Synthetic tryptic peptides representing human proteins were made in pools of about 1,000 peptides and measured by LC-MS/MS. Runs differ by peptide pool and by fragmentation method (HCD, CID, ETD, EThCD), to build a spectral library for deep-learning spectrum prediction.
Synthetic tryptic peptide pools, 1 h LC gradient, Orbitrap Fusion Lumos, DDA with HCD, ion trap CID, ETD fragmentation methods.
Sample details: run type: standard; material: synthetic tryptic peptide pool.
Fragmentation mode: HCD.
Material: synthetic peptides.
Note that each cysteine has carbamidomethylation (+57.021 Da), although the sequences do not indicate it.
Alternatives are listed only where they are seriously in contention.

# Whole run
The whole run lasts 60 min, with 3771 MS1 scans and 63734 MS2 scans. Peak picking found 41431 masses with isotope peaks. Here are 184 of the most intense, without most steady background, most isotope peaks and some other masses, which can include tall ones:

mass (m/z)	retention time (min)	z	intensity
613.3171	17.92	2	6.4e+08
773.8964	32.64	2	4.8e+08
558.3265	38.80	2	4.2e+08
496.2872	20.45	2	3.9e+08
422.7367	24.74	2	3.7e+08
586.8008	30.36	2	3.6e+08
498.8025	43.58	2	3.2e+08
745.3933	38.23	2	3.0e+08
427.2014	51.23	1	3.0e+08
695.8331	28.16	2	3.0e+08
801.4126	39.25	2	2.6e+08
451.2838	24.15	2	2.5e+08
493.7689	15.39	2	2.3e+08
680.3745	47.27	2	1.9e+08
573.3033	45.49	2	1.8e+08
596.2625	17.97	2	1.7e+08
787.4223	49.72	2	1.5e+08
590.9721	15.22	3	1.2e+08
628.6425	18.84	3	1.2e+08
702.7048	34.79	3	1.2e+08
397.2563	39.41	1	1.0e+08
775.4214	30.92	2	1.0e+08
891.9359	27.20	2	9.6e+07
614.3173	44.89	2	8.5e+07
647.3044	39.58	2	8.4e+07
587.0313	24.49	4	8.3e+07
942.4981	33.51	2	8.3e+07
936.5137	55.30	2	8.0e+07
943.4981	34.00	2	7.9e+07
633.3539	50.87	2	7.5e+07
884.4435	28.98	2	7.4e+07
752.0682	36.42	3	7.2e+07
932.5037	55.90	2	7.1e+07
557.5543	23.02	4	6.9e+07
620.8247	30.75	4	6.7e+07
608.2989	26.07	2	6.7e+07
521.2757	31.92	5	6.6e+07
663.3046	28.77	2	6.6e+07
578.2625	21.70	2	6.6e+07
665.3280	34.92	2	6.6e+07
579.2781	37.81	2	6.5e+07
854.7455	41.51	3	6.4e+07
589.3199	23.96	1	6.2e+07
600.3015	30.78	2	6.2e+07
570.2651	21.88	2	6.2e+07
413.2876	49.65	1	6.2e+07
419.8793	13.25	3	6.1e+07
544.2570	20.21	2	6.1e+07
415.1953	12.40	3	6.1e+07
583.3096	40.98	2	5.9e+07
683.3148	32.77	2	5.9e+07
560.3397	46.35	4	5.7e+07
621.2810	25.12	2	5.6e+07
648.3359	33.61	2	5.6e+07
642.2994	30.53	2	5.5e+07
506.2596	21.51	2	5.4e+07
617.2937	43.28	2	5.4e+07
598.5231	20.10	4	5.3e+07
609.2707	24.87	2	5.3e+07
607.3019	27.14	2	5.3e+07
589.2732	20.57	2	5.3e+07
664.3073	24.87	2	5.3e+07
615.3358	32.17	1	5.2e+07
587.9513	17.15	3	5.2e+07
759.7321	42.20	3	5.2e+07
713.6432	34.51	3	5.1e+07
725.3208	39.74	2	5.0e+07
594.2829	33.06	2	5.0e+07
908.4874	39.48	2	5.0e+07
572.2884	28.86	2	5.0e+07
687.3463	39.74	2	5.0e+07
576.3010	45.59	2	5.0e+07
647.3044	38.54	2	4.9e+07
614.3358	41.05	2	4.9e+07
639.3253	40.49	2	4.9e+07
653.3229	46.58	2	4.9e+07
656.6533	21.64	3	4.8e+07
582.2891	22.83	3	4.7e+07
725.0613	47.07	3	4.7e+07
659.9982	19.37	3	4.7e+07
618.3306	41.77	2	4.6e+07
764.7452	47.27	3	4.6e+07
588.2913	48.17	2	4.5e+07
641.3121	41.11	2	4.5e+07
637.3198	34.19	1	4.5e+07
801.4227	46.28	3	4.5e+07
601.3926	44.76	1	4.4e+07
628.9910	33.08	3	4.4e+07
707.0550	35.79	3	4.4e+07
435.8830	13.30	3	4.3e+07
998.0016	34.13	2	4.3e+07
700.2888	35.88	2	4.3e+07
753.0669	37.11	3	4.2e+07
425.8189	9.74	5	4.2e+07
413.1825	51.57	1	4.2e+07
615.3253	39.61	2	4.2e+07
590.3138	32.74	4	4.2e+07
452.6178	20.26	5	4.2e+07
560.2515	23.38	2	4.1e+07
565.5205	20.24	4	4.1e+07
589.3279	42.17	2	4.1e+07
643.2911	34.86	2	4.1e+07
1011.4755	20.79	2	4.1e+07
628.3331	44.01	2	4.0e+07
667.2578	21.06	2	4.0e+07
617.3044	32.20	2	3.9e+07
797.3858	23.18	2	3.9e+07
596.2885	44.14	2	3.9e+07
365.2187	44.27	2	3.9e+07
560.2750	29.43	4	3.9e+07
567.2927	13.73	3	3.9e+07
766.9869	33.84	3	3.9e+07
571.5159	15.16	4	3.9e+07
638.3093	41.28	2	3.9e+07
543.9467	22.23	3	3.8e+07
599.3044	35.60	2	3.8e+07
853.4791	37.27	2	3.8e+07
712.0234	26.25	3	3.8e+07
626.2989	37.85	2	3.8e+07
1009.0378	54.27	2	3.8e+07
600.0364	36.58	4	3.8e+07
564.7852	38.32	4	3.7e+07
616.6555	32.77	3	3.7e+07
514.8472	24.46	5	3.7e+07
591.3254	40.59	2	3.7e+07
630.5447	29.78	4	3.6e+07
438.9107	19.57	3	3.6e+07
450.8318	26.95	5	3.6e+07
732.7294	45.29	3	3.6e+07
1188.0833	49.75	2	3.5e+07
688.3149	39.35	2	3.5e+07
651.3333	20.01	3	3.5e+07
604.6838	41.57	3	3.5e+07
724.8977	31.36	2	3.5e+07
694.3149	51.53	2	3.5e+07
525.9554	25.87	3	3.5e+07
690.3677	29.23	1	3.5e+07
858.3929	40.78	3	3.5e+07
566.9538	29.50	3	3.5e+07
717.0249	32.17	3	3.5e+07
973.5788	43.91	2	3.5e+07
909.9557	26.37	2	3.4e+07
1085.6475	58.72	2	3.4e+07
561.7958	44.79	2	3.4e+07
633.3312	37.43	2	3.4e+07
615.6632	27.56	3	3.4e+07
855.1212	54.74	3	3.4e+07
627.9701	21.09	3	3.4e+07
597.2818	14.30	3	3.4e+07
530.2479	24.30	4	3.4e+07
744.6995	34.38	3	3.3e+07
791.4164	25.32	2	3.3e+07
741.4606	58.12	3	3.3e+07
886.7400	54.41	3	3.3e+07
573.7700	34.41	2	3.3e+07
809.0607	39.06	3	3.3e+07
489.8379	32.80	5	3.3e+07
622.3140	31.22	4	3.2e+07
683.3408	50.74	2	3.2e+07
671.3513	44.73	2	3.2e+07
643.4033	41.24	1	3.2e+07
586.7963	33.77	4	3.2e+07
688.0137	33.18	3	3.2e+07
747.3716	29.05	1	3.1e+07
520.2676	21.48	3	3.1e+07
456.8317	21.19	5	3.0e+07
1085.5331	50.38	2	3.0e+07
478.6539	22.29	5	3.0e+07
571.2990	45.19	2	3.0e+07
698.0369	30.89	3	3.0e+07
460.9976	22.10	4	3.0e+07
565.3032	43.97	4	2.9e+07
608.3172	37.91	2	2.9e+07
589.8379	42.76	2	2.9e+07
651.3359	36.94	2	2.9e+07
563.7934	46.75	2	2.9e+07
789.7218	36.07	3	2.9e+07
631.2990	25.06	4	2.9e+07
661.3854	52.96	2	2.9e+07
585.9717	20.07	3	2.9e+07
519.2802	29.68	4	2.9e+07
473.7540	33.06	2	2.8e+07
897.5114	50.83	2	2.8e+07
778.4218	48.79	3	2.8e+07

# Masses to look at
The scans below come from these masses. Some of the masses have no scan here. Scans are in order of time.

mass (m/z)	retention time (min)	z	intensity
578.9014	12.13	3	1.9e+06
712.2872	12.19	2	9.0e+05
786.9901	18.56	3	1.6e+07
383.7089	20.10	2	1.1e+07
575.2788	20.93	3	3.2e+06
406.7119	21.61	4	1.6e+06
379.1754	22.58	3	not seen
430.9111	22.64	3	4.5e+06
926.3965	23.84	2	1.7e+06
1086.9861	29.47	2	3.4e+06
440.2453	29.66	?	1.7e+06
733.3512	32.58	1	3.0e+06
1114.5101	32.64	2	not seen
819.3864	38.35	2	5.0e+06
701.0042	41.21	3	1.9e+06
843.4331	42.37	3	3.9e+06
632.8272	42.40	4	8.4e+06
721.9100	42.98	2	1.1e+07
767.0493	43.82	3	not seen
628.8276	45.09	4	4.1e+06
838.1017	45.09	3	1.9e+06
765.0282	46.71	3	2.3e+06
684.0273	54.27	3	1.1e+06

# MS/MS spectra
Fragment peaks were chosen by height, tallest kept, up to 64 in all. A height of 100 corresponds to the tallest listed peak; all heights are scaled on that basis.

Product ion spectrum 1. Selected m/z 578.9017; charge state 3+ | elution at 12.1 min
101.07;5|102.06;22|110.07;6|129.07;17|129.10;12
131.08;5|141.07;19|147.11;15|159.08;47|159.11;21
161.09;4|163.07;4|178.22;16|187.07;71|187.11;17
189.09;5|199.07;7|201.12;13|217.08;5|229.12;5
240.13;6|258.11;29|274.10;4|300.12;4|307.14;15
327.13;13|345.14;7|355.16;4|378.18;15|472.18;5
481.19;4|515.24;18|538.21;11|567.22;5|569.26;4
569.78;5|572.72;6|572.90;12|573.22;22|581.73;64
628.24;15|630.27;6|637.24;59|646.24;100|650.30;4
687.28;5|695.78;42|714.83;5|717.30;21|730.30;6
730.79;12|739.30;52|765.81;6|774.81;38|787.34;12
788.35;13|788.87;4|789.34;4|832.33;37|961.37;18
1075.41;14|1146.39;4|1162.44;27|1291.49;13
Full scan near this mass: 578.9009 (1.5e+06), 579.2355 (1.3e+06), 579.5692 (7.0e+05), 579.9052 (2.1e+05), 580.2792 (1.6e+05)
Explained peaks: 832.33 = y8 | 961.37 = y9 +E | 1075.41 = y10 +N | 1162.44 = y11 +S | 1291.49 = y12 +E | 187.11 = b2 +SV | 573.22 = b5 +PCE | 187.07 = y2-NH3 | 159.11 = a2 | 102.06 = immonium E
Possible identities:
* SVPCESNEANEANEAN, favoured

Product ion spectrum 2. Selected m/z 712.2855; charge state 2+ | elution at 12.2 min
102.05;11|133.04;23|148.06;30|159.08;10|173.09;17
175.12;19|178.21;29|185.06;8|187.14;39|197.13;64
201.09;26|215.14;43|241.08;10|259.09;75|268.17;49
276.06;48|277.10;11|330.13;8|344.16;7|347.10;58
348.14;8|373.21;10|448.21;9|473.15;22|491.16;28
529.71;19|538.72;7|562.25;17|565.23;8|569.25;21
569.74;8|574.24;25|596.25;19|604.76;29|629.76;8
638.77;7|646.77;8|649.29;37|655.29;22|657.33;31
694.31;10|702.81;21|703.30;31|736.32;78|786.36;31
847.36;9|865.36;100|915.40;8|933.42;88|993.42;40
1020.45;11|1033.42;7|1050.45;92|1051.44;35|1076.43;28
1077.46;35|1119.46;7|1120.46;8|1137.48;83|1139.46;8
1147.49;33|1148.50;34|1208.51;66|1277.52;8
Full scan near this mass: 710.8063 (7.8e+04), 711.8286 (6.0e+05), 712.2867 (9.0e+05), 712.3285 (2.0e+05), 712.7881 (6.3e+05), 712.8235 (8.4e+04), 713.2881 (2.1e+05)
Explained peaks: 148.06 = y1 +E | 277.10 = y2 +E | 348.14 = y3 +A | 933.42 = y9 | 1020.45 = y10 +S | 1077.46 = y11 +G | 1148.50 = y12 +A | 276.06 = b2 +CD | 347.10 = b3 +A | 491.16 = b5 +GS | 1076.43 = b11 | 538.72 = b11++ | 1147.49 = b12 +A | 574.24 = b12++ | 638.77 = b13++ +E | 259.09 = y2-H2O | 330.13 = y3-H2O | 915.40 = y9-H2O | 473.15 = b5-H2O | 529.71 = b11-H2O++ | 565.23 = b12-H2O++ | 629.76 = b13-H2O++ | 133.04 = a1 | 1119.46 = a12 | 102.05 = immonium E | 1120.46 = a12 isotope
Possible identities:
* CDAGSPSKDSAAEE, secure

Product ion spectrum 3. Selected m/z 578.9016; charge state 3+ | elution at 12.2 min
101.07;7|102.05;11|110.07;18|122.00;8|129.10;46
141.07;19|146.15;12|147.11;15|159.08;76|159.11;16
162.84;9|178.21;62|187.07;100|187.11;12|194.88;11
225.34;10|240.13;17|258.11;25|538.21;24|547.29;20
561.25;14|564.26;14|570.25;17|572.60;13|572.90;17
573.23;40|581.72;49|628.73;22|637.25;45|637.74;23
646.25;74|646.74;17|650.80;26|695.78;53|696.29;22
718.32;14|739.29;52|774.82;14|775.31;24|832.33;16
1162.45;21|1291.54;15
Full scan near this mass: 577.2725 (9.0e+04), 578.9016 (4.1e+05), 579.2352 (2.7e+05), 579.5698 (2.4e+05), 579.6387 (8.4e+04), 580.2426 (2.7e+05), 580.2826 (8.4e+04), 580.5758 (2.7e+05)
Explained peaks: 832.33 = y8 | 1162.45 = y11 +SNE | 1291.54 = y12 +E | 187.11 = b2 +SV | 573.23 = b5 +PCE | 187.07 = y2-NH3 | 159.11 = a2 | 572.90 = prec-H2O+++ | 102.05 = immonium E
Possible identities:
* SVPCESNEANEANEAN, favoured

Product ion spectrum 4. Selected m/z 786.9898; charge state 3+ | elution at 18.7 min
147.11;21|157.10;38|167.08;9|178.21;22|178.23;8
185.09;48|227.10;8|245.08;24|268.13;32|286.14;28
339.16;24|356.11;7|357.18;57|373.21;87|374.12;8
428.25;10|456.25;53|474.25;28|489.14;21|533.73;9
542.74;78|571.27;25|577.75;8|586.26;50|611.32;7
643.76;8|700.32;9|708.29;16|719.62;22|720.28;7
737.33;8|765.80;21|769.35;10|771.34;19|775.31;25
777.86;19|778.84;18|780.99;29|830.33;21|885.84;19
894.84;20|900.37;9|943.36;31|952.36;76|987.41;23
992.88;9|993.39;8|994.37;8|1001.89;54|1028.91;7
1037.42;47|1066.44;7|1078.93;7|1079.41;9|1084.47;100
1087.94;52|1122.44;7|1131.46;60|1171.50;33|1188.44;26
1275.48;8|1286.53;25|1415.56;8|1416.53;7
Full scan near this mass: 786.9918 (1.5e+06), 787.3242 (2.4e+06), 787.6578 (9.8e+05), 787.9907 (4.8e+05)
Explained peaks: 147.11 = y1 +K | 373.21 = y3 +PE | 474.25 = y4 +T | 611.32 = y5 +H | 771.34 = y6 +C | 900.37 = y7 +E | 987.41 = y8 +S | 1084.47 = y9 +P | 542.74 = y9++ | 1171.50 = y10 +S | 586.26 = y10++ | 1286.53 = y11 +D | 643.76 = y11++ | 1415.56 = y12 +E | 708.29 = y12++ | 765.80 = y13++ +D | 830.33 = y14++ +E | 894.84 = y15++ +E | 952.36 = y16++ +D | 1001.89 = y17++ +V | 1037.42 = y18++ +A | 1087.94 = y19++ +T | 1131.46 = y20++ +S | 185.09 = b2 +PS | 286.14 = b3 +T | 357.18 = b4 +A | 456.25 = b5 +V | 571.27 = b6 +D | 700.32 = b7 +E | 1188.44 = b11 | 1275.48 = b12 +S | 943.36 = b17++ | 1066.44 = y9-H2O | 533.73 = y9-H2O++ | 577.75 = y10-NH3++ | 885.84 = y15-H2O++ | 992.88 = y17-H2O++ | 993.39 = y17-NH3++ | 1028.91 = y18-NH3++ | 1078.93 = y19-H2O++ | 1079.41 = y19-NH3++ | 1122.44 = y20-H2O++ | 167.08 = b2-H2O | 268.13 = b3-H2O | 339.16 = b4-H2O | 157.10 = a2 | 428.25 = a5 | 780.99 = prec-H2O+++ | 227.10 = int. PE | 245.08 = int. DE | 356.11 = int. DEE-H2O | 374.12 = int. DEE | 489.14 = int. DEED
Possible identities:
* PSTAVDEEDEDSPSECHTPEK, secure

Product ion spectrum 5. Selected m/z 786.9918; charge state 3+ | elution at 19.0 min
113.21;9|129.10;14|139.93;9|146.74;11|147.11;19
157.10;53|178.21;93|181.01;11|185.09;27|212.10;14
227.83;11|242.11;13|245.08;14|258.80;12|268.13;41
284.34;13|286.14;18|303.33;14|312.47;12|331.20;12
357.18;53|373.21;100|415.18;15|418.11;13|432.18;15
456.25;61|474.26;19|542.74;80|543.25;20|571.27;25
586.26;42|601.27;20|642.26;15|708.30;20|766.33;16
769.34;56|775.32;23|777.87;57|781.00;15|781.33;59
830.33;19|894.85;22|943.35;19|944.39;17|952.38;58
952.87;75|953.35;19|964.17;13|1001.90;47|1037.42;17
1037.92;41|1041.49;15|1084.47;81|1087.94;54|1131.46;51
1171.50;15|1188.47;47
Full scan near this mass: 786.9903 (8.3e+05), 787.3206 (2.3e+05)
The same precursor as scan 4 and at about the same time. Shared peaks include scan 4's y12++, y14++, y15++, y16++, y17++, y18++, y19++ and y20++.
Explained peaks: 147.11 = y1 +K | 373.21 = y3 +PE | 474.26 = y4 +T | 1084.47 = y9 | 542.74 = y9++ | 1171.50 = y10 +S | 586.26 = y10++ | 708.30 = y12++ +ED | 830.33 = y14++ +ED | 894.85 = y15++ +E | 952.38 = y16++ +D | 1001.90 = y17++ +V | 1037.42 = y18++ +A | 1087.94 = y19++ +T | 1131.46 = y20++ +S | 185.09 = b2 +PS | 286.14 = b3 +T | 357.18 = b4 +A | 456.25 = b5 +V | 571.27 = b6 +D | 944.39 = b9 +EED | 1188.47 = b11 +ED | 943.35 = b17++ | 129.10 = y1-H2O | 268.13 = b3-H2O | 157.10 = a2 | 781.00 = prec-H2O+++ | 781.33 = prec-NH3+++ | 245.08 = int. DE | 415.18 = int. AVDE | 543.25 = y9++ isotope | 952.87 = y16++ isotope | 953.35 = y16++ 2nd isotope | 1037.92 = y18++ isotope
Possible identities:
* PSTAVDEEDEDSPSECHTPEK, secure

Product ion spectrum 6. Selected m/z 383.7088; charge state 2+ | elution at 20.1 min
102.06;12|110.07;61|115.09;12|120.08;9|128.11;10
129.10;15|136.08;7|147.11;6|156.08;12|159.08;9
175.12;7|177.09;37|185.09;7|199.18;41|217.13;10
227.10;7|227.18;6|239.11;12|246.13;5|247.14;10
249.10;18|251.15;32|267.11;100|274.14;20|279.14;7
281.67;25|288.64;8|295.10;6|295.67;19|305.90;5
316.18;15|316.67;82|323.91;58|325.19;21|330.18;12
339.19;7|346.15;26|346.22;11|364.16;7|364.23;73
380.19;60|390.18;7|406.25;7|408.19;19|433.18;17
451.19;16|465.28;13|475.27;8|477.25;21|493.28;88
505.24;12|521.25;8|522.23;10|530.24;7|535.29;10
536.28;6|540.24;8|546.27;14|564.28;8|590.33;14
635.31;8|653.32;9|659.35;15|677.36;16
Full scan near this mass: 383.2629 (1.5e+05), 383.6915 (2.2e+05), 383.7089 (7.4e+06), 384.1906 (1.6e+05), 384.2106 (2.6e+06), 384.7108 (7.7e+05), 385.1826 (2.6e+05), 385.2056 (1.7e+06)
Explained peaks: 177.09 = y2 +SA | 274.14 = y3 +P | 540.24 = y5 +HE | 653.32 = y6 +I | 227.18 = b2 +LI | 364.23 = b3 +H | 493.28 = b4 +E | 247.14 = b4++ | 590.33 = b5 +P | 295.67 = b5++ | 677.36 = b6 +S | 339.19 = b6++ | 159.08 = y2-H2O | 522.23 = y5-H2O | 635.31 = y6-H2O | 346.22 = b3-H2O | 475.27 = b4-H2O | 659.35 = b6-H2O | 330.18 = b6-H2O++ | 199.18 = a2 | 465.28 = a4 | 346.15 = int. HEP-H2O | 364.16 = int. HEP | 380.19 = int. IHE | 451.19 = int. HEPS | 477.25 = int. IHEP | 102.06 = immonium E | 110.07 = immonium H
Possible identities:
* LIHEPSA, secure

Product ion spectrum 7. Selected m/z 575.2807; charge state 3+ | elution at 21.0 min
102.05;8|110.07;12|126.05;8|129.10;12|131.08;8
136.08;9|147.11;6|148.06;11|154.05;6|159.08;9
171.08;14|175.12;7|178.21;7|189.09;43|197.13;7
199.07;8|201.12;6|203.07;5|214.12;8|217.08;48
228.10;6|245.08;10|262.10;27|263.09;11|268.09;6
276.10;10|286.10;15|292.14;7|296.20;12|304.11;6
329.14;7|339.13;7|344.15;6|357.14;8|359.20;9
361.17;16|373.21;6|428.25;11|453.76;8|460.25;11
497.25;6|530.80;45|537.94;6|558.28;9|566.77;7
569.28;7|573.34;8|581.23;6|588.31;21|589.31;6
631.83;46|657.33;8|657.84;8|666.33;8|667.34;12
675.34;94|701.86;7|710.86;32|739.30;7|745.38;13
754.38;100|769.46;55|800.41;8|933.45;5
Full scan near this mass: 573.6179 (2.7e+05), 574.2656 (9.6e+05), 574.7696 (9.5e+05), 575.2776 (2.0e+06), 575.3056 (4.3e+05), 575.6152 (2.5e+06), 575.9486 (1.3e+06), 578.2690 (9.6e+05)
Explained peaks: 175.12 = y1 +R | 359.20 = y3 +PS | 460.25 = y4 +T | 573.34 = y5 +I | 769.46 = y7 +PV | 453.76 = y8++ +H | 530.80 = y10++ +GP | 588.31 = y11++ +D | 631.83 = y12++ +S | 675.34 = y13++ +S | 710.86 = y14++ +A | 754.38 = y15++ +S | 217.08 = b2 +ES | 304.11 = b3 +S | 666.33 = y13-H2O++ | 701.86 = y14-H2O++ | 745.38 = y15-H2O++ | 199.07 = b2-H2O | 286.10 = b3-H2O | 357.14 = b4-H2O | 102.05 = a1 | 189.09 = a2 | 569.28 = prec-H2O+++ | 131.08 = int. SA-CO | 159.08 = int. SA | 197.13 = int. PV | 203.07 = int. SD | 292.14 = int. GPH | 110.07 = immonium H
Possible identities:
* ESSASSDGPHPVITPSR, secure

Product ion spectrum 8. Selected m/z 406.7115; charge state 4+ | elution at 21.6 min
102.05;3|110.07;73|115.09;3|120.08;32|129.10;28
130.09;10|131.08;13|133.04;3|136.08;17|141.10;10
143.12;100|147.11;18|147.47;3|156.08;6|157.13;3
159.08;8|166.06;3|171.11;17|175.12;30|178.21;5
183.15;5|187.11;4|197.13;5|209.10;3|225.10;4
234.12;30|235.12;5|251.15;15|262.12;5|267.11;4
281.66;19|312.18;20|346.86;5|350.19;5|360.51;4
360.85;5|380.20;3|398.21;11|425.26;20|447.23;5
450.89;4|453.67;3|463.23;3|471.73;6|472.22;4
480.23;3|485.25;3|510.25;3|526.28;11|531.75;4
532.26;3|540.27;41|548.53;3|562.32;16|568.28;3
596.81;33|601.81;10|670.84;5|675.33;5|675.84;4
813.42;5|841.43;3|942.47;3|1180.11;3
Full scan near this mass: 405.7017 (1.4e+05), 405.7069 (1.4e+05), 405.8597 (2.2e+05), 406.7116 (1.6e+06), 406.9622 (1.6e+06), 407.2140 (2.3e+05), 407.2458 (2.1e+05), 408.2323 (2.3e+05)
Explained peaks: 175.12 = y1 +R | 312.18 = y2 +H | 425.26 = y3 +I | 562.32 = y4 +H | 281.66 = y4++ | 350.19 = y5++ +H | 813.42 = y6 +N | 942.47 = y7 +E | 471.73 = y7++ | 540.27 = y8++ +H | 360.51 = y8+++ | 596.81 = y9++ +L | 398.21 = y9+++ | 447.23 = y10+++ +F | 485.25 = y11+++ +N | 171.11 = b2 +GI | 463.23 = b8++ | 531.75 = b9++ +H | 143.12 = a2 | 234.12 = int. NF-CO | 251.15 = int. LH | 262.12 = int. NF | 267.11 = int. HE | 380.20 = int. LHE | 102.05 = immonium E | 110.07 = immonium H | 120.08 = immonium F | 235.12 = int. NF-CO isotope | 360.85 = y8+++ isotope | 532.26 = b9++ isotope
Possible identities:
* GINFLHENHHIHR, secure

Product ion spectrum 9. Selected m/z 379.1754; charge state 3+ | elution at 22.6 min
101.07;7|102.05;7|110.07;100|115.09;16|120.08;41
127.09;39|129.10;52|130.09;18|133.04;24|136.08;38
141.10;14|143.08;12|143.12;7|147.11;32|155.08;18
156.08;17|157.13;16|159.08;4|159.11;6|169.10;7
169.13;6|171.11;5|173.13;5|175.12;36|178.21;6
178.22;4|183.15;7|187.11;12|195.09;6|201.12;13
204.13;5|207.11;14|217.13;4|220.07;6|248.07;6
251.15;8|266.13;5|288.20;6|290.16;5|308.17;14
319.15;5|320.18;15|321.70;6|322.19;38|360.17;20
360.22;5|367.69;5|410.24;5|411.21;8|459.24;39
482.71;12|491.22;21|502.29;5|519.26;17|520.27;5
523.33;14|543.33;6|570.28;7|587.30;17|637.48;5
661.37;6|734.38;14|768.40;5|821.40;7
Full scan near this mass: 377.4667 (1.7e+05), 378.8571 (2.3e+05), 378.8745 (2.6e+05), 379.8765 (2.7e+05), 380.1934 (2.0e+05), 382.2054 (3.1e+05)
Explained peaks: 175.12 = y1 +R | 322.19 = y2 +F | 459.24 = y3 +H | 587.30 = y4 +Q | 734.38 = y5 +F | 367.69 = y5++ | 821.40 = y6 +S | 411.21 = y6++ | 491.22 = y7++ +C | 360.17 = y8+++ +P | 155.08 = b2 +GP | 570.28 = y4-NH3 | 482.71 = y7-NH3++ | 127.09 = a2 | 220.07 = int. CS-CO | 248.07 = int. CS | 266.13 = int. QH | 101.07 = immonium Q | 110.07 = immonium H | 120.08 = immonium F | 133.04 = immonium C(cam)
Possible identities:
* GPCSFQHFR, secure

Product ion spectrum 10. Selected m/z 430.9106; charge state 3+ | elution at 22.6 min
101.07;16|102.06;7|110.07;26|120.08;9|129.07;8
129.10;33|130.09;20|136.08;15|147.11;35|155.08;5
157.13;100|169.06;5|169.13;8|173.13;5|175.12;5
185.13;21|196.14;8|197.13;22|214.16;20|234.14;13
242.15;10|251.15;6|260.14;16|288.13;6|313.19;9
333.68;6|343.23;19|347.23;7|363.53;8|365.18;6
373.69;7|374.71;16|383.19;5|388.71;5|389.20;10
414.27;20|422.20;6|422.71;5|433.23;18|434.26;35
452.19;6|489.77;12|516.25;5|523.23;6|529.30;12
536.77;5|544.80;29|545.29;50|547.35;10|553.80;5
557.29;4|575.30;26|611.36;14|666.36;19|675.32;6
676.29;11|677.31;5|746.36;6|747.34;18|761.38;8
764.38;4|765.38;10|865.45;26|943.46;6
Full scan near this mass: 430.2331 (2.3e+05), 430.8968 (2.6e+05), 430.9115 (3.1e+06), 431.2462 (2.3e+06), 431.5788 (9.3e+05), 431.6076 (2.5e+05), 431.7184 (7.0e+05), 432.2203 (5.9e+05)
Explained peaks: 147.11 = y1 +K | 343.23 = y3 +PV | 414.27 = y4 +A | 529.30 = y5 +D | 666.36 = y6 +H | 333.68 = y6++ | 865.45 = y8 +AQ | 433.23 = y8++ | 489.77 = y9++ +I | 553.80 = y10++ +Q | 185.13 = b2 +AI | 313.19 = b3 +Q | 129.10 = y1-H2O | 130.09 = y1-NH3 | 388.71 = y7-H2O++ | 389.20 = y7-NH3++ | 544.80 = y10-H2O++ | 545.29 = y10-NH3++ | 157.13 = a2 | 169.13 = int. PV-CO | 197.13 = int. PV | 214.16 = int. IQ-CO | 242.15 = int. IQ | 383.19 = int. DAPV | 452.19 = int. AQHD | 101.07 = immonium Q | 110.07 = immonium H
Possible identities:
* AIQIAQHDAPVK, secure

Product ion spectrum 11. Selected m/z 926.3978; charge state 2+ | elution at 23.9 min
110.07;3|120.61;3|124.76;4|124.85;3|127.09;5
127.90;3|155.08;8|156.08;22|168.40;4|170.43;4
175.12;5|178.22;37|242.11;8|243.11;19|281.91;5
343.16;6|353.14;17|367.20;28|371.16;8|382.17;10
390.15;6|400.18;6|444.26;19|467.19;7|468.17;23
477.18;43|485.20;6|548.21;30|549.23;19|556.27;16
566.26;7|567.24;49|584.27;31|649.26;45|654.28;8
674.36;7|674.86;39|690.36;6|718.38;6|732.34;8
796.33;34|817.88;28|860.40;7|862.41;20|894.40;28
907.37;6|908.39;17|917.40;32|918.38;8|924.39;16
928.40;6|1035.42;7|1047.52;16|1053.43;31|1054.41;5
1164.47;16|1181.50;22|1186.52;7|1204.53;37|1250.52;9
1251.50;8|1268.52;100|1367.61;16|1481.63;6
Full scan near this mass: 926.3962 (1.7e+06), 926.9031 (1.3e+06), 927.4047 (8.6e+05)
Explained peaks: 156.08 = y1 +H | 243.11 = y2 +S | 390.15 = y3 +M[Oxidation] | 477.18 = y4 +S | 548.21 = y5 +A | 649.26 = y6 +T | 796.33 = y7 +F | 924.39 = y8 +Q | 1053.43 = y9 +E | 1181.50 = y10 +Q | 1268.52 = y11 +S | 1481.63 = y13 +NV | 155.08 = b2 +GP | 242.11 = b3 +S | 371.16 = b4 +E | 485.20 = b5 +N | 584.27 = b6 +V | 928.40 = b9 +SQE | 732.34 = y7-CH4SO | 860.40 = y8-CH4SO | 907.37 = y8-NH3 | 1035.42 = y9-H2O | 1164.47 = y10-NH3 | 1204.53 = y11-CH4SO | 1250.52 = y11-H2O | 1251.50 = y11-NH3 | 353.14 = b4-H2O | 467.19 = b5-H2O | 468.17 = b5-NH3 | 566.26 = b6-H2O | 567.24 = b6-NH3 | 654.28 = b7-NH3 | 127.09 = a2 | 343.16 = a4 | 556.27 = a6 | 894.40 = prec-CH4SO++ | 917.40 = prec-H2O++ | 110.07 = immonium H | 1054.41 = y9 isotope
Possible identities:
* GPSENVSQEQFTASM[Oxidation]SH, secure

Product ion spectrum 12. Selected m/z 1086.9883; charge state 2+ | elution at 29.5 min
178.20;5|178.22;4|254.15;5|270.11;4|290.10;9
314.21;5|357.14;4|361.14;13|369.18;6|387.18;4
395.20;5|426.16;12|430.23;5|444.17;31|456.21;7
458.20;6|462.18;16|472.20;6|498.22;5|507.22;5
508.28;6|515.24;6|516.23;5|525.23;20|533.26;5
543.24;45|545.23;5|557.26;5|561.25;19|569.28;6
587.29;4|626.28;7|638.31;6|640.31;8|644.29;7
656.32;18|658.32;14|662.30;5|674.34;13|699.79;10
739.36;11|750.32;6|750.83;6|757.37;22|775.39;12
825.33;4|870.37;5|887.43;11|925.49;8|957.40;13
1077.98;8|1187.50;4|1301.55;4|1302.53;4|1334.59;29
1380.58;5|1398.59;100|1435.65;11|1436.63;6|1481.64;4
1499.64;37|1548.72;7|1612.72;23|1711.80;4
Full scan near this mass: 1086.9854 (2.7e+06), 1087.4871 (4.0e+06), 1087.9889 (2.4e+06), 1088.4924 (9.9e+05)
Explained peaks: 395.20 = y3 +M[Oxidation]TK | 508.28 = y4 +L | 870.37 = y7 +SCD | 957.40 = y8 +S | 1187.50 = y10 +TE | 1301.55 = y11 +N | 1398.59 = y12 +P | 699.79 = y12++ | 1499.64 = y13 +T | 750.32 = y13++ | 1612.72 = y14 +L | 1711.80 = y15 +V | 290.10 = b3 +SSD | 361.14 = b4 +A | 462.18 = b5 +T | 561.25 = b6 +V | 674.34 = b7 +L | 775.39 = b8 +T | 1334.59 = y12-CH4SO | 1380.58 = y12-H2O | 1435.65 = y13-CH4SO | 1481.64 = y13-H2O | 1548.72 = y14-CH4SO | 444.17 = b5-H2O | 543.24 = b6-H2O | 656.32 = b7-H2O | 757.37 = b8-H2O | 533.26 = a6 | 1077.98 = prec-H2O++ | 314.21 = int. TVL | 750.83 = y13++ isotope | 1302.53 = y11 isotope | 1436.63 = y13-CH4SO isotope
Possible identities:
* SSDATVLTPNTESSCDLM[Oxidation]TK, secure

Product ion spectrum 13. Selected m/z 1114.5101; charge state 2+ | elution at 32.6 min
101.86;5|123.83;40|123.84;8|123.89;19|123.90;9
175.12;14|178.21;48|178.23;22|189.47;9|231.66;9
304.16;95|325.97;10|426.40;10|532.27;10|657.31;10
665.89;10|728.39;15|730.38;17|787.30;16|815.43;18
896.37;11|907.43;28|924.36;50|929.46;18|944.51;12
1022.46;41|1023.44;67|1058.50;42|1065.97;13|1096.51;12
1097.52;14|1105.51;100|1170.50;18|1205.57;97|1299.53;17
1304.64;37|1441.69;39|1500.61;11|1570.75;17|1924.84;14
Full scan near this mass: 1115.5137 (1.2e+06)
Explained peaks: 175.12 = y1 +R | 304.16 = y2 +E | 532.27 = y4 +LD | 728.39 = y6 +PV | 815.43 = y7 +S | 929.46 = y8 +N | 1058.50 = y9 +E | 1205.57 = y10 +F | 1304.64 = y11 +V | 1441.69 = y12 +H | 1570.75 = y13 +E | 907.43 = y16++ +GGE | 1022.46 = y18++ +TE | 1065.97 = y19++ +S | 787.30 = b8 | 924.36 = b9 +H | 1023.44 = b10 +V | 1170.50 = b11 +F | 1299.53 = b12 +E | 1500.61 = b14 +NS | 1924.84 = b18 | 896.37 = a9 | 1105.51 = prec-H2O++
Possible identities:
* PSTEGGEEHVFENSPVLDER, secure

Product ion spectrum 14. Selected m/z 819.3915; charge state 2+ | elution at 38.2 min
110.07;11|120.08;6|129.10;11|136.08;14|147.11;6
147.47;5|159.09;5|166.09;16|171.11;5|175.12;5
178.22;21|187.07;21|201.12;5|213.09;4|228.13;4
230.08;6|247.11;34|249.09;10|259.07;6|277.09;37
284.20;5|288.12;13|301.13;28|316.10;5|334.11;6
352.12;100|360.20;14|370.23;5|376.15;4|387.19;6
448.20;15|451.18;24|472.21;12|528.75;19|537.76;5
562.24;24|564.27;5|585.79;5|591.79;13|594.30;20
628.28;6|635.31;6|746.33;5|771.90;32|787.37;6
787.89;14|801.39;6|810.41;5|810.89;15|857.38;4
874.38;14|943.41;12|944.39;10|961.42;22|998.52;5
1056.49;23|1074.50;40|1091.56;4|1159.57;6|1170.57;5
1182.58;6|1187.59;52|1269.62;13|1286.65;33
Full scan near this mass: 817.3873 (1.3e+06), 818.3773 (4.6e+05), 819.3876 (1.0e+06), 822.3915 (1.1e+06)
Explained peaks: 352.12 = y3 +M[Oxidation]EG | 451.18 = y4 +V | 564.27 = y5 +L | 301.13 = b2 +YH | 448.20 = b3 +F | 562.24 = b4 +N | 746.33 = b6 +PS | 874.38 = b7 +Q | 961.42 = b8 +S | 1074.50 = b9 +I | 537.76 = b9++ | 1187.59 = b10 +L | 594.30 = b10++ | 1286.65 = b11 +V | 187.07 = y2-H2O | 288.12 = y3-CH4SO | 334.11 = y3-H2O | 387.19 = y4-CH4SO | 943.41 = b8-H2O | 944.39 = b8-NH3 | 472.21 = b8-H2O++ | 1056.49 = b9-H2O | 528.75 = b9-H2O++ | 1170.57 = b10-NH3 | 585.79 = b10-NH3++ | 1269.62 = b11-NH3 | 635.31 = b11-NH3++ | 787.37 = prec-CH4SO++ | 810.89 = prec-NH3++ | 201.12 = int. SI | 247.11 = int. VM[Oxidation] | 249.09 = int. M[Oxidation]E-CO | 259.07 = int. M[Oxidation]E-H2O | 277.09 = int. M[Oxidation]E | 360.20 = int. LVM[Oxidation] | 376.15 = int. VM[Oxidation]E | 110.07 = immonium H | 120.08 = immonium F | 136.08 = immonium Y
Possible identities:
* YHFNPSQSILVM[Oxidation]EG, probable

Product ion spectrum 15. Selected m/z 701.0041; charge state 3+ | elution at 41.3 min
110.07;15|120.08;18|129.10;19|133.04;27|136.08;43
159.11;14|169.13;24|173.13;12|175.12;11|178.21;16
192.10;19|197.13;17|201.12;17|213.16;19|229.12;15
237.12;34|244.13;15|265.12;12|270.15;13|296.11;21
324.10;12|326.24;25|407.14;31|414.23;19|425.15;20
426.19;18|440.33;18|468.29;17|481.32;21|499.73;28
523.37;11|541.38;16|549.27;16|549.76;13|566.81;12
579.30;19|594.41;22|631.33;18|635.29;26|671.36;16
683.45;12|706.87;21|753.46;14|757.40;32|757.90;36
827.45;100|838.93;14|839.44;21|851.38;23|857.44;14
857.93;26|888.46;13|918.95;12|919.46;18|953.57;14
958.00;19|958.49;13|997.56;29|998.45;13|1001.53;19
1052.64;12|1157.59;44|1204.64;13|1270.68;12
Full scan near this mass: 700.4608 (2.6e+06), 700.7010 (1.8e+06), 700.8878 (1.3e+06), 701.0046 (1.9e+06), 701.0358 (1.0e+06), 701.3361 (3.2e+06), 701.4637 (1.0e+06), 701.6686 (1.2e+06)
Explained peaks: 175.12 = y1 +R | 631.33 = y5 | 827.45 = y7 +PV | 414.23 = y7++ | 997.56 = y9 +GL | 1157.59 = y10 +C | 579.30 = y10++ | 1270.68 = y11 +I | 671.36 = y12++ +A | 706.87 = y13++ +A | 757.40 = y14++ +T | 838.93 = y15++ +Y | 918.95 = y16++ +C | 265.12 = b2 +YT | 425.15 = b3 +C | 407.14 = b3-H2O | 237.12 = a2 | 244.13 = int. TAA | 110.07 = immonium H | 120.08 = immonium F | 133.04 = immonium C(cam) | 136.08 = immonium Y | 757.90 = y14++ isotope | 839.44 = y15++ isotope | 919.46 = y16++ isotope
Possible identities:
* YTCYTAAICGLPVHATFR, secure

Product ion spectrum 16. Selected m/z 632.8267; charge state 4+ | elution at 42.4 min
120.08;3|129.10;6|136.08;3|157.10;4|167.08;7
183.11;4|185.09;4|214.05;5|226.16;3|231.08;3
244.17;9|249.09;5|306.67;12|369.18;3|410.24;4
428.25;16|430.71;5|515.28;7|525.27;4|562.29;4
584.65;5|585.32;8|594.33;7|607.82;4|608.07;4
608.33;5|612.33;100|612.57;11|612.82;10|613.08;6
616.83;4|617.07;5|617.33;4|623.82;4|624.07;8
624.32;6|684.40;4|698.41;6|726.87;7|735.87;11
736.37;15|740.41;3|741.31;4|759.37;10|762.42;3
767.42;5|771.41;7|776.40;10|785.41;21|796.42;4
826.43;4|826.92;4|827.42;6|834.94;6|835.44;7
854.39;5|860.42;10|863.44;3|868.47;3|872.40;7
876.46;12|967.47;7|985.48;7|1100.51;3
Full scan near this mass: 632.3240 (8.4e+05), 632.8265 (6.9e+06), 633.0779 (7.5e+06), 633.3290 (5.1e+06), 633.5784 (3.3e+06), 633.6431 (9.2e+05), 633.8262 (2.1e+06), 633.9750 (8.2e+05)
Explained peaks: 244.17 = y2 +PK | 428.25 = y4 +PS | 515.28 = y5 +S | 612.33 = y6 +P | 306.67 = y6++ | 759.37 = y7 +M[Oxidation] | 860.42 = y8 +T | 430.71 = y8++ | 872.40 = b7 | 985.48 = b8 +I | 1100.51 = b9 +D | 735.87 = b12++ +KLE | 785.41 = b13++ +V | 834.94 = b14++ +V | 129.10 = y1-H2O | 226.16 = y2-H2O | 157.10 = y3-H2O++ | 410.24 = y4-H2O | 594.33 = y6-H2O | 796.42 = y8-CH4SO | 741.31 = b6-H2O | 854.39 = b7-H2O | 967.47 = b8-H2O | 726.87 = b12-H2O++ | 776.40 = b13-H2O++ | 826.43 = b14-NH3++ | 876.46 = b15-H2O++ | 616.83 = prec-CH4SO++++ | 167.08 = int. PS-H2O | 185.09 = int. PS | 231.08 = int. TM[Oxidation]-H2O | 249.09 = int. TM[Oxidation] | 369.18 = int. PSPS | 617.07 = prec-CH4SO++++ isotope | 617.33 = prec-CH4SO++++ 2nd isotope | 736.37 = b12++ isotope | 826.92 = b14-NH3++ isotope | 827.42 = b14-NH3++ 2nd isotope | 835.44 = b14++ isotope
Possible identities:
* ENKEEELIDKLEVVTM[Oxidation]PSPSPK, secure

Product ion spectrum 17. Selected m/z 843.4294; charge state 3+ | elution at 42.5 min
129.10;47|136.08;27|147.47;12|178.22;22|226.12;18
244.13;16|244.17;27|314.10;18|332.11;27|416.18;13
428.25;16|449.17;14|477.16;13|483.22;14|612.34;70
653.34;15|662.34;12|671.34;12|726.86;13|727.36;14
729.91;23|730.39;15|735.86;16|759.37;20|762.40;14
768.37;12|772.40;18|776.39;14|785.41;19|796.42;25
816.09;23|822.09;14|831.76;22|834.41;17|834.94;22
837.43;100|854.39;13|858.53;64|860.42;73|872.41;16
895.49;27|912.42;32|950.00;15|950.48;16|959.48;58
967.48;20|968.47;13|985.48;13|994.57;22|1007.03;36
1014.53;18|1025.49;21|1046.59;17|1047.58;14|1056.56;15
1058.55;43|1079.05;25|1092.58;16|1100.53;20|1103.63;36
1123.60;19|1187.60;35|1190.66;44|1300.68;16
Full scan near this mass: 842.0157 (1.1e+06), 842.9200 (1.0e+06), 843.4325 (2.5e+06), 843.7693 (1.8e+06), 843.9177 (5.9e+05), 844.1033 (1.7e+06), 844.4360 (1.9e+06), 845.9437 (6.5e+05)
The same neutral mass as scan 16, in a different charge state and at about the same time. Shared peaks include that scan's b12++, b13++, b14++, y2, y4, y6, y7 and y8.
Explained peaks: 244.17 = y2 +PK | 428.25 = y4 +PS | 612.34 = y6 +PS | 759.37 = y7 +M[Oxidation] | 860.42 = y8 +T | 959.48 = y9 +V | 1058.55 = y10 +V | 1187.60 = y11 +E | 1300.68 = y12 +L | 772.40 = y14++ +DK | 950.00 = y17++ +ELI | 1014.53 = y18++ +E | 1079.05 = y19++ +E | 762.40 = y20+++ +K | 872.41 = b7 | 985.48 = b8 +I | 1100.53 = b9 +D | 671.34 = b11++ +KL | 735.86 = b12++ +E | 785.41 = b13++ +V | 834.94 = b14++ +V | 129.10 = y1-H2O | 796.42 = y8-CH4SO | 895.49 = y9-CH4SO | 994.57 = y10-CH4SO | 1123.60 = y11-CH4SO | 483.22 = b4-H2O | 854.39 = b7-H2O | 967.48 = b8-H2O | 968.47 = b8-NH3 | 662.34 = b11-H2O++ | 726.86 = b12-H2O++ | 727.36 = b12-NH3++ | 776.39 = b13-H2O++ | 950.48 = b16-NH3++ | 822.09 = prec-CH4SO+++ | 837.43 = prec-H2O+++ | 244.13 = int. DK
Possible identities:
* ENKEEELIDKLEVVTM[Oxidation]PSPSPK, secure

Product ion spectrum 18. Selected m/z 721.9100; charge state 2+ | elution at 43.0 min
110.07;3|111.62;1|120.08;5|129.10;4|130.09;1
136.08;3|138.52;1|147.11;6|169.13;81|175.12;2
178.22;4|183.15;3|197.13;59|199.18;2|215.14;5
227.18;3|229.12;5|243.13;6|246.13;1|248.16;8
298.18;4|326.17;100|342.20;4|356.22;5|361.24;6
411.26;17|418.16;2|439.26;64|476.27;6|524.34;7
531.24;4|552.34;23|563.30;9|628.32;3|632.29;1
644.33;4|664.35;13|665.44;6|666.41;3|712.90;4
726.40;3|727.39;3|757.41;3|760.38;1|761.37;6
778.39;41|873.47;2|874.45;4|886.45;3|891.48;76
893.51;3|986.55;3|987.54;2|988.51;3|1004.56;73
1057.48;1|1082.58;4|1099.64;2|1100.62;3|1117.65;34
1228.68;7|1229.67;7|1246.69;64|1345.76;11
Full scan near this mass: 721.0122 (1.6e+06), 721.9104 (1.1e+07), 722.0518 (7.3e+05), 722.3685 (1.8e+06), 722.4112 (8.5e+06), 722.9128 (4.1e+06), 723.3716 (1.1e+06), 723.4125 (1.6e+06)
Explained peaks: 147.11 = y1 +K | 248.16 = y2 +T | 361.24 = y3 +L | 476.27 = y4 +D | 563.30 = y5 +S | 664.35 = y6 +T | 778.39 = y7 +N | 891.48 = y8 +L | 1004.56 = y9 +I | 1117.65 = y10 +I | 1246.69 = y11 +E | 1345.76 = y12 +V | 197.13 = b2 +PV | 326.17 = b3 +E | 439.26 = b4 +I | 552.34 = b5 +I | 1082.58 = b10 | 129.10 = y1-H2O | 130.09 = y1-NH3 | 760.38 = y7-H2O | 761.37 = y7-NH3 | 873.47 = y8-H2O | 874.45 = y8-NH3 | 986.55 = y9-H2O | 987.54 = y9-NH3 | 1099.64 = y10-H2O | 1100.62 = y10-NH3 | 1228.68 = y11-H2O | 1229.67 = y11-NH3 | 169.13 = a2 | 298.18 = a3 | 411.26 = a4 | 524.34 = a5 | 712.90 = prec-H2O++ | 199.18 = int. II-CO | 215.14 = int. LT | 227.18 = int. II | 229.12 = int. VE | 243.13 = int. EI | 342.20 = int. VEI | 356.22 = int. EII | 418.16 = int. NTSD
Possible identities:
* PVEIILNTSDLTK, secure

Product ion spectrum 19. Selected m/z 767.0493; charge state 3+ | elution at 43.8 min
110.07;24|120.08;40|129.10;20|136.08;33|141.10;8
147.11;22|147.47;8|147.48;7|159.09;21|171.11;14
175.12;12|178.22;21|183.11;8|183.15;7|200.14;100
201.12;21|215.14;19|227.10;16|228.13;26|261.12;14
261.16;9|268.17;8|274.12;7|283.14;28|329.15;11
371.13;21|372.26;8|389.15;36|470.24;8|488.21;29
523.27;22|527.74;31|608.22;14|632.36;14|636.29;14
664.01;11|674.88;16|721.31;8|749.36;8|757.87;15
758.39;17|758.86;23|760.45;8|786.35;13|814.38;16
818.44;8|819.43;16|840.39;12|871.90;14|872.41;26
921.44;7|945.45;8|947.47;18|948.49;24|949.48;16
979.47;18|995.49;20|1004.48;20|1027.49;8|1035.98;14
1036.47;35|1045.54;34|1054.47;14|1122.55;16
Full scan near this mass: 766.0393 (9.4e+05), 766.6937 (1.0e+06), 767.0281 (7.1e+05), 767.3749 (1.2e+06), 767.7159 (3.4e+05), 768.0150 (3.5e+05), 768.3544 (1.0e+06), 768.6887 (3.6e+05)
Explained peaks: 147.11 = y1 +K | 948.49 = y8 | 1045.54 = y9 +P | 523.27 = y9++ | 636.29 = b5 | 1054.47 = b9 | 527.74 = b9++ | 129.10 = y1-H2O | 921.44 = b8-H2O | 1036.47 = b9-H2O | 110.07 = immonium H | 120.08 = immonium F | 949.48 = y8 isotope
Possible identities:
* DHFHVFVGDLSPEITTEDIK, probable

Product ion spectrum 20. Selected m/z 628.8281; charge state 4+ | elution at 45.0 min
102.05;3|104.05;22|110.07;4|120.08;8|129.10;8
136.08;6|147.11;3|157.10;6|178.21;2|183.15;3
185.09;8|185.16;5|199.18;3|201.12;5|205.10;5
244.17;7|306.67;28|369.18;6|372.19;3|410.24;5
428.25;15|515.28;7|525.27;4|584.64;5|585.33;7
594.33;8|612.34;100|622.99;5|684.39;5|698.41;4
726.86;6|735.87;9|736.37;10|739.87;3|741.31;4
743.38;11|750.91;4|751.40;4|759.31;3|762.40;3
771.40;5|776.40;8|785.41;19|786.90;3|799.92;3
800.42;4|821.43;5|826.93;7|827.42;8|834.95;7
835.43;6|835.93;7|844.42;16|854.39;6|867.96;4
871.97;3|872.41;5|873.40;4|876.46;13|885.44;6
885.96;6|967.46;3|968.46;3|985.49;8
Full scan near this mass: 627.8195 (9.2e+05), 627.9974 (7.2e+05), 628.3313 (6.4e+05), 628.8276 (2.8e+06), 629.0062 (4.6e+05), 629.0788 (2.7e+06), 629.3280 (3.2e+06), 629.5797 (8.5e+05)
Relative to scan 17, this peptide measures about 15.98 Da lighter. The peaks in common include scan 17's b7, b8, b12++, b13++, b14++, y2, y4 and y6. Moved by the same mass: that scan's y7 to 743.38, y8 to 844.42.
Explained peaks: 147.11 = y1 +K | 244.17 = y2 +P | 428.25 = y4 +PS | 515.28 = y5 +S | 612.34 = y6 +P | 306.67 = y6++ | 743.38 = y7 +M | 844.42 = y8 +T | 585.33 = y16+++ | 372.19 = b3 +ENK | 759.31 = b6 +EEE | 872.41 = b7 +L | 985.49 = b8 +I | 735.87 = b12++ | 785.41 = b13++ +V | 834.95 = b14++ +V | 885.44 = b15++ +T | 129.10 = y1-H2O | 157.10 = y3-H2O++ | 410.24 = y4-H2O | 594.33 = y6-H2O | 741.31 = b6-H2O | 854.39 = b7-H2O | 967.46 = b8-H2O | 968.46 = b8-NH3 | 726.86 = b12-H2O++ | 776.40 = b13-H2O++ | 876.46 = b15-H2O++ | 102.05 = a1 | 185.09 = int. PS | 201.12 = int. VT | 369.18 = int. PSPS | 104.05 = immonium M | 736.37 = b12++ isotope | 835.43 = b14++ isotope | 835.93 = b14++ 2nd isotope | 873.40 = b7 isotope
Possible identities:
* ENKEEELIDKLEVVTMPSPSPK, secure

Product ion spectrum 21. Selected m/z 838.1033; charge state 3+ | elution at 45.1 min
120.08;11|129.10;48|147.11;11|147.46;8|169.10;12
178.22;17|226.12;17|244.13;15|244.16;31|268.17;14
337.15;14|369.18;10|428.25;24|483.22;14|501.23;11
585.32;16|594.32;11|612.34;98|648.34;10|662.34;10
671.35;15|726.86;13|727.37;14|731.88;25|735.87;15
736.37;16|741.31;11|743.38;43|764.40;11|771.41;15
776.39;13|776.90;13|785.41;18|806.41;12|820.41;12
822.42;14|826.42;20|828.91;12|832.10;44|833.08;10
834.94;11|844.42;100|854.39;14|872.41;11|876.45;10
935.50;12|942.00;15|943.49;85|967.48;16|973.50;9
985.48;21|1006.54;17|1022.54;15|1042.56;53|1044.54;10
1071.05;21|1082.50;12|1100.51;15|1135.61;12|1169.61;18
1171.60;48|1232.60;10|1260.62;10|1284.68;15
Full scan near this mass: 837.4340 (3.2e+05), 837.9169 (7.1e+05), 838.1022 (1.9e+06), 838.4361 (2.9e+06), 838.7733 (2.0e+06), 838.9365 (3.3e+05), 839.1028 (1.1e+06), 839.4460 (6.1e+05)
Same neutral mass as scan 20, at another charge and at about the same time. The peaks in common include that scan's b13++, b14++, y1, y2, y4, y6, y7 and y8.
Explained peaks: 147.11 = y1 +K | 244.16 = y2 +P | 428.25 = y4 +PS | 612.34 = y6 +PS | 743.38 = y7 +M | 844.42 = y8 +T | 943.49 = y9 +V | 1042.56 = y10 +V | 1171.60 = y11 +E | 1284.68 = y12 +L | 764.40 = y14++ +DK | 942.00 = y17++ +ELI | 1006.54 = y18++ +E | 1071.05 = y19++ +E | 501.23 = b4 | 872.41 = b7 +EEL | 985.48 = b8 +I | 1100.51 = b9 +D | 671.35 = b11++ +KL | 735.87 = b12++ +E | 785.41 = b13++ +V | 834.94 = b14++ +V | 129.10 = y1-H2O | 594.32 = y6-H2O | 826.42 = y8-H2O | 483.22 = b4-H2O | 741.31 = b6-H2O | 854.39 = b7-H2O | 967.48 = b8-H2O | 1082.50 = b9-H2O | 662.34 = b11-H2O++ | 726.86 = b12-H2O++ | 727.37 = b12-NH3++ | 776.39 = b13-H2O++ | 776.90 = b13-NH3++ | 876.45 = b15-H2O++ | 832.10 = prec-H2O+++ | 244.13 = int. DK | 369.18 = int. PSPS | 736.37 = b12++ isotope
Possible identities:
* ENKEEELIDKLEVVTMPSPSPK, secure

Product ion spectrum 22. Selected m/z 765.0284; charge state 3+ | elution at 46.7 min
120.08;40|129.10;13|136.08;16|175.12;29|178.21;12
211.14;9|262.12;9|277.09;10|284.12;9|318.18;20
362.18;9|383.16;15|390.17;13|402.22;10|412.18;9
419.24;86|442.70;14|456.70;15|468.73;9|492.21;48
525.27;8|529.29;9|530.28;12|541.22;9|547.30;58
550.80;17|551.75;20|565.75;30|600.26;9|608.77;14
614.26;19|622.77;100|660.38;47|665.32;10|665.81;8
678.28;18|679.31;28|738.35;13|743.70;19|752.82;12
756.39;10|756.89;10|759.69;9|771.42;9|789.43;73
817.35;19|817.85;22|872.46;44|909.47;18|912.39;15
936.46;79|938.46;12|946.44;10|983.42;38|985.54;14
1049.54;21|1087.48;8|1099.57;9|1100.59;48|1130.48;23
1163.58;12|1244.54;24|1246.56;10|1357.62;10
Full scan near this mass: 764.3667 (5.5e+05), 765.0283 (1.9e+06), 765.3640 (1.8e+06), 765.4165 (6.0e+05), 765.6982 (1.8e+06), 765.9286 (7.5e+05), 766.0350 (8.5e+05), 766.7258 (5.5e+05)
Explained peaks: 175.12 = y1 +R | 419.24 = y3 +PF | 547.30 = y4 +Q | 660.38 = y5 +I | 789.43 = y6 +E | 936.46 = y7 +M[Oxidation] | 468.73 = y7++ | 1049.54 = y8 +I | 525.27 = y8++ | 1163.58 = y9 +N | 284.12 = b3 +PGE | 412.18 = b4 +Q | 541.22 = b5 +E | 678.28 = b6 +H | 383.16 = b7++ +S | 912.39 = b8 +F | 456.70 = b8++ | 983.42 = b9 +A | 492.21 = b9++ | 1130.48 = b10 +F | 565.75 = b10++ | 1244.54 = b11 +N | 622.77 = b11++ | 1357.62 = b12 +I | 679.31 = b12++ | 752.82 = b13++ +M[Oxidation] | 817.35 = b14++ +E | 402.22 = y3-NH3 | 529.29 = y4-H2O | 530.28 = y4-NH3 | 771.42 = y6-H2O | 872.46 = y7-CH4SO | 985.54 = y8-CH4SO | 614.26 = b11-NH3++ | 743.70 = prec-CH4SO+++ | 262.12 = int. FN | 277.09 = int. M[Oxidation]E | 390.17 = int. IM[Oxidation]E | 120.08 = immonium F | 817.85 = b14++ isotope
Possible identities:
* PGEQEHSFAFNIM[Oxidation]EIQPFR, secure

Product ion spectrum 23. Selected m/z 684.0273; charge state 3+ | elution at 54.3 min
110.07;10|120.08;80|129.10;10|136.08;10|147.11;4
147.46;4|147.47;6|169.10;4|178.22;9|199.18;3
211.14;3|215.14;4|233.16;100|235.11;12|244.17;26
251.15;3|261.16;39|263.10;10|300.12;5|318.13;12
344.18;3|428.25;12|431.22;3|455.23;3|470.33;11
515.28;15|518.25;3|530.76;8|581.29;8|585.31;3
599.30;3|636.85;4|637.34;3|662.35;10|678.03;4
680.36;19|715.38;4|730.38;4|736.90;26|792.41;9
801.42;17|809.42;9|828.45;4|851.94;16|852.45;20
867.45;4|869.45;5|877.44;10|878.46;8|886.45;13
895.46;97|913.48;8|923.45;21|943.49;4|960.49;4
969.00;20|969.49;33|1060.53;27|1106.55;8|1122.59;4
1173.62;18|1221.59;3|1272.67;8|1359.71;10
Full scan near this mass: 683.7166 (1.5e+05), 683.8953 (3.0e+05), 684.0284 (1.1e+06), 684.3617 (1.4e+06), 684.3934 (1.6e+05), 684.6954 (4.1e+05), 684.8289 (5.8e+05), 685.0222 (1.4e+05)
Explained peaks: 147.11 = y1 +K | 244.17 = y2 +P | 428.25 = y4 +PS | 515.28 = y5 +S | 662.35 = y6 +F | 809.42 = y7 +F | 923.45 = y8 +N | 1060.53 = y9 +H | 530.76 = y9++ | 1173.62 = y10 +L | 1272.67 = y11 +V | 636.85 = y11++ | 1359.71 = y12 +S | 680.36 = y12++ | 736.90 = y13++ +L | 801.42 = y14++ +E | 851.94 = y15++ +T | 895.46 = y16++ +S | 969.00 = y17++ +F | 261.16 = b2 +LF | 129.10 = y1-H2O | 886.45 = y16-H2O++ | 960.49 = y17-NH3++ | 943.49 = b17-H2O++ | 233.16 = a2 | 678.03 = prec-H2O+++ | 235.11 = int. FS | 251.15 = int. LH | 300.12 = int. STE-H2O | 318.13 = int. STE | 344.18 = int. TEL | 431.22 = int. STEL | 110.07 = immonium H | 120.08 = immonium F | 637.34 = y11++ isotope | 852.45 = y15++ isotope | 969.49 = y17++ isotope
Possible identities:
* LFSTELSVLHNFFSPSPK, secure

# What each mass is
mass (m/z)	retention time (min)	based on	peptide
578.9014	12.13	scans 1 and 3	SVPCESNEANEANEAN (uncertain)
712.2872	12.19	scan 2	CDAGSPSKDSAAEE
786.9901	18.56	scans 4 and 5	PSTAVDEEDEDSPSECHTPEK
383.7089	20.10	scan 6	LIHEPSA
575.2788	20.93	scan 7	ESSASSDGPHPVITPSR
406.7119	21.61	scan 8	GINFLHENHHIHR
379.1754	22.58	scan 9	GPCSFQHFR
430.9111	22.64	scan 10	AIQIAQHDAPVK
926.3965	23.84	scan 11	GPSENVSQEQFTASM[Oxidation]SH
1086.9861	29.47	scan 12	SSDATVLTPNTESSCDLM[Oxidation]TK
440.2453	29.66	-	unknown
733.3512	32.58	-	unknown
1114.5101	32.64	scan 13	PSTEGGEEHVFENSPVLDER
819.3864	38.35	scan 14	YHFNPSQSILVM[Oxidation]EG
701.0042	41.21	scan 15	YTCYTAAICGLPVHATFR
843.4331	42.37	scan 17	ENKEEELIDKLEVVTM[Oxidation]PSPSPK
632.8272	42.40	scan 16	ENKEEELIDKLEVVTM[Oxidation]PSPSPK
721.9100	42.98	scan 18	PVEIILNTSDLTK
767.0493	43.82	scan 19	DHFHVFVGDLSPEITTEDIK
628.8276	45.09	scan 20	ENKEEELIDKLEVVTMPSPSPK
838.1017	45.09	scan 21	ENKEEELIDKLEVVTMPSPSPK
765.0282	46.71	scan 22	PGEQEHSFAFNIM[Oxidation]EIQPFR
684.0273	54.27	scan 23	LFSTELSVLHNFFSPSPK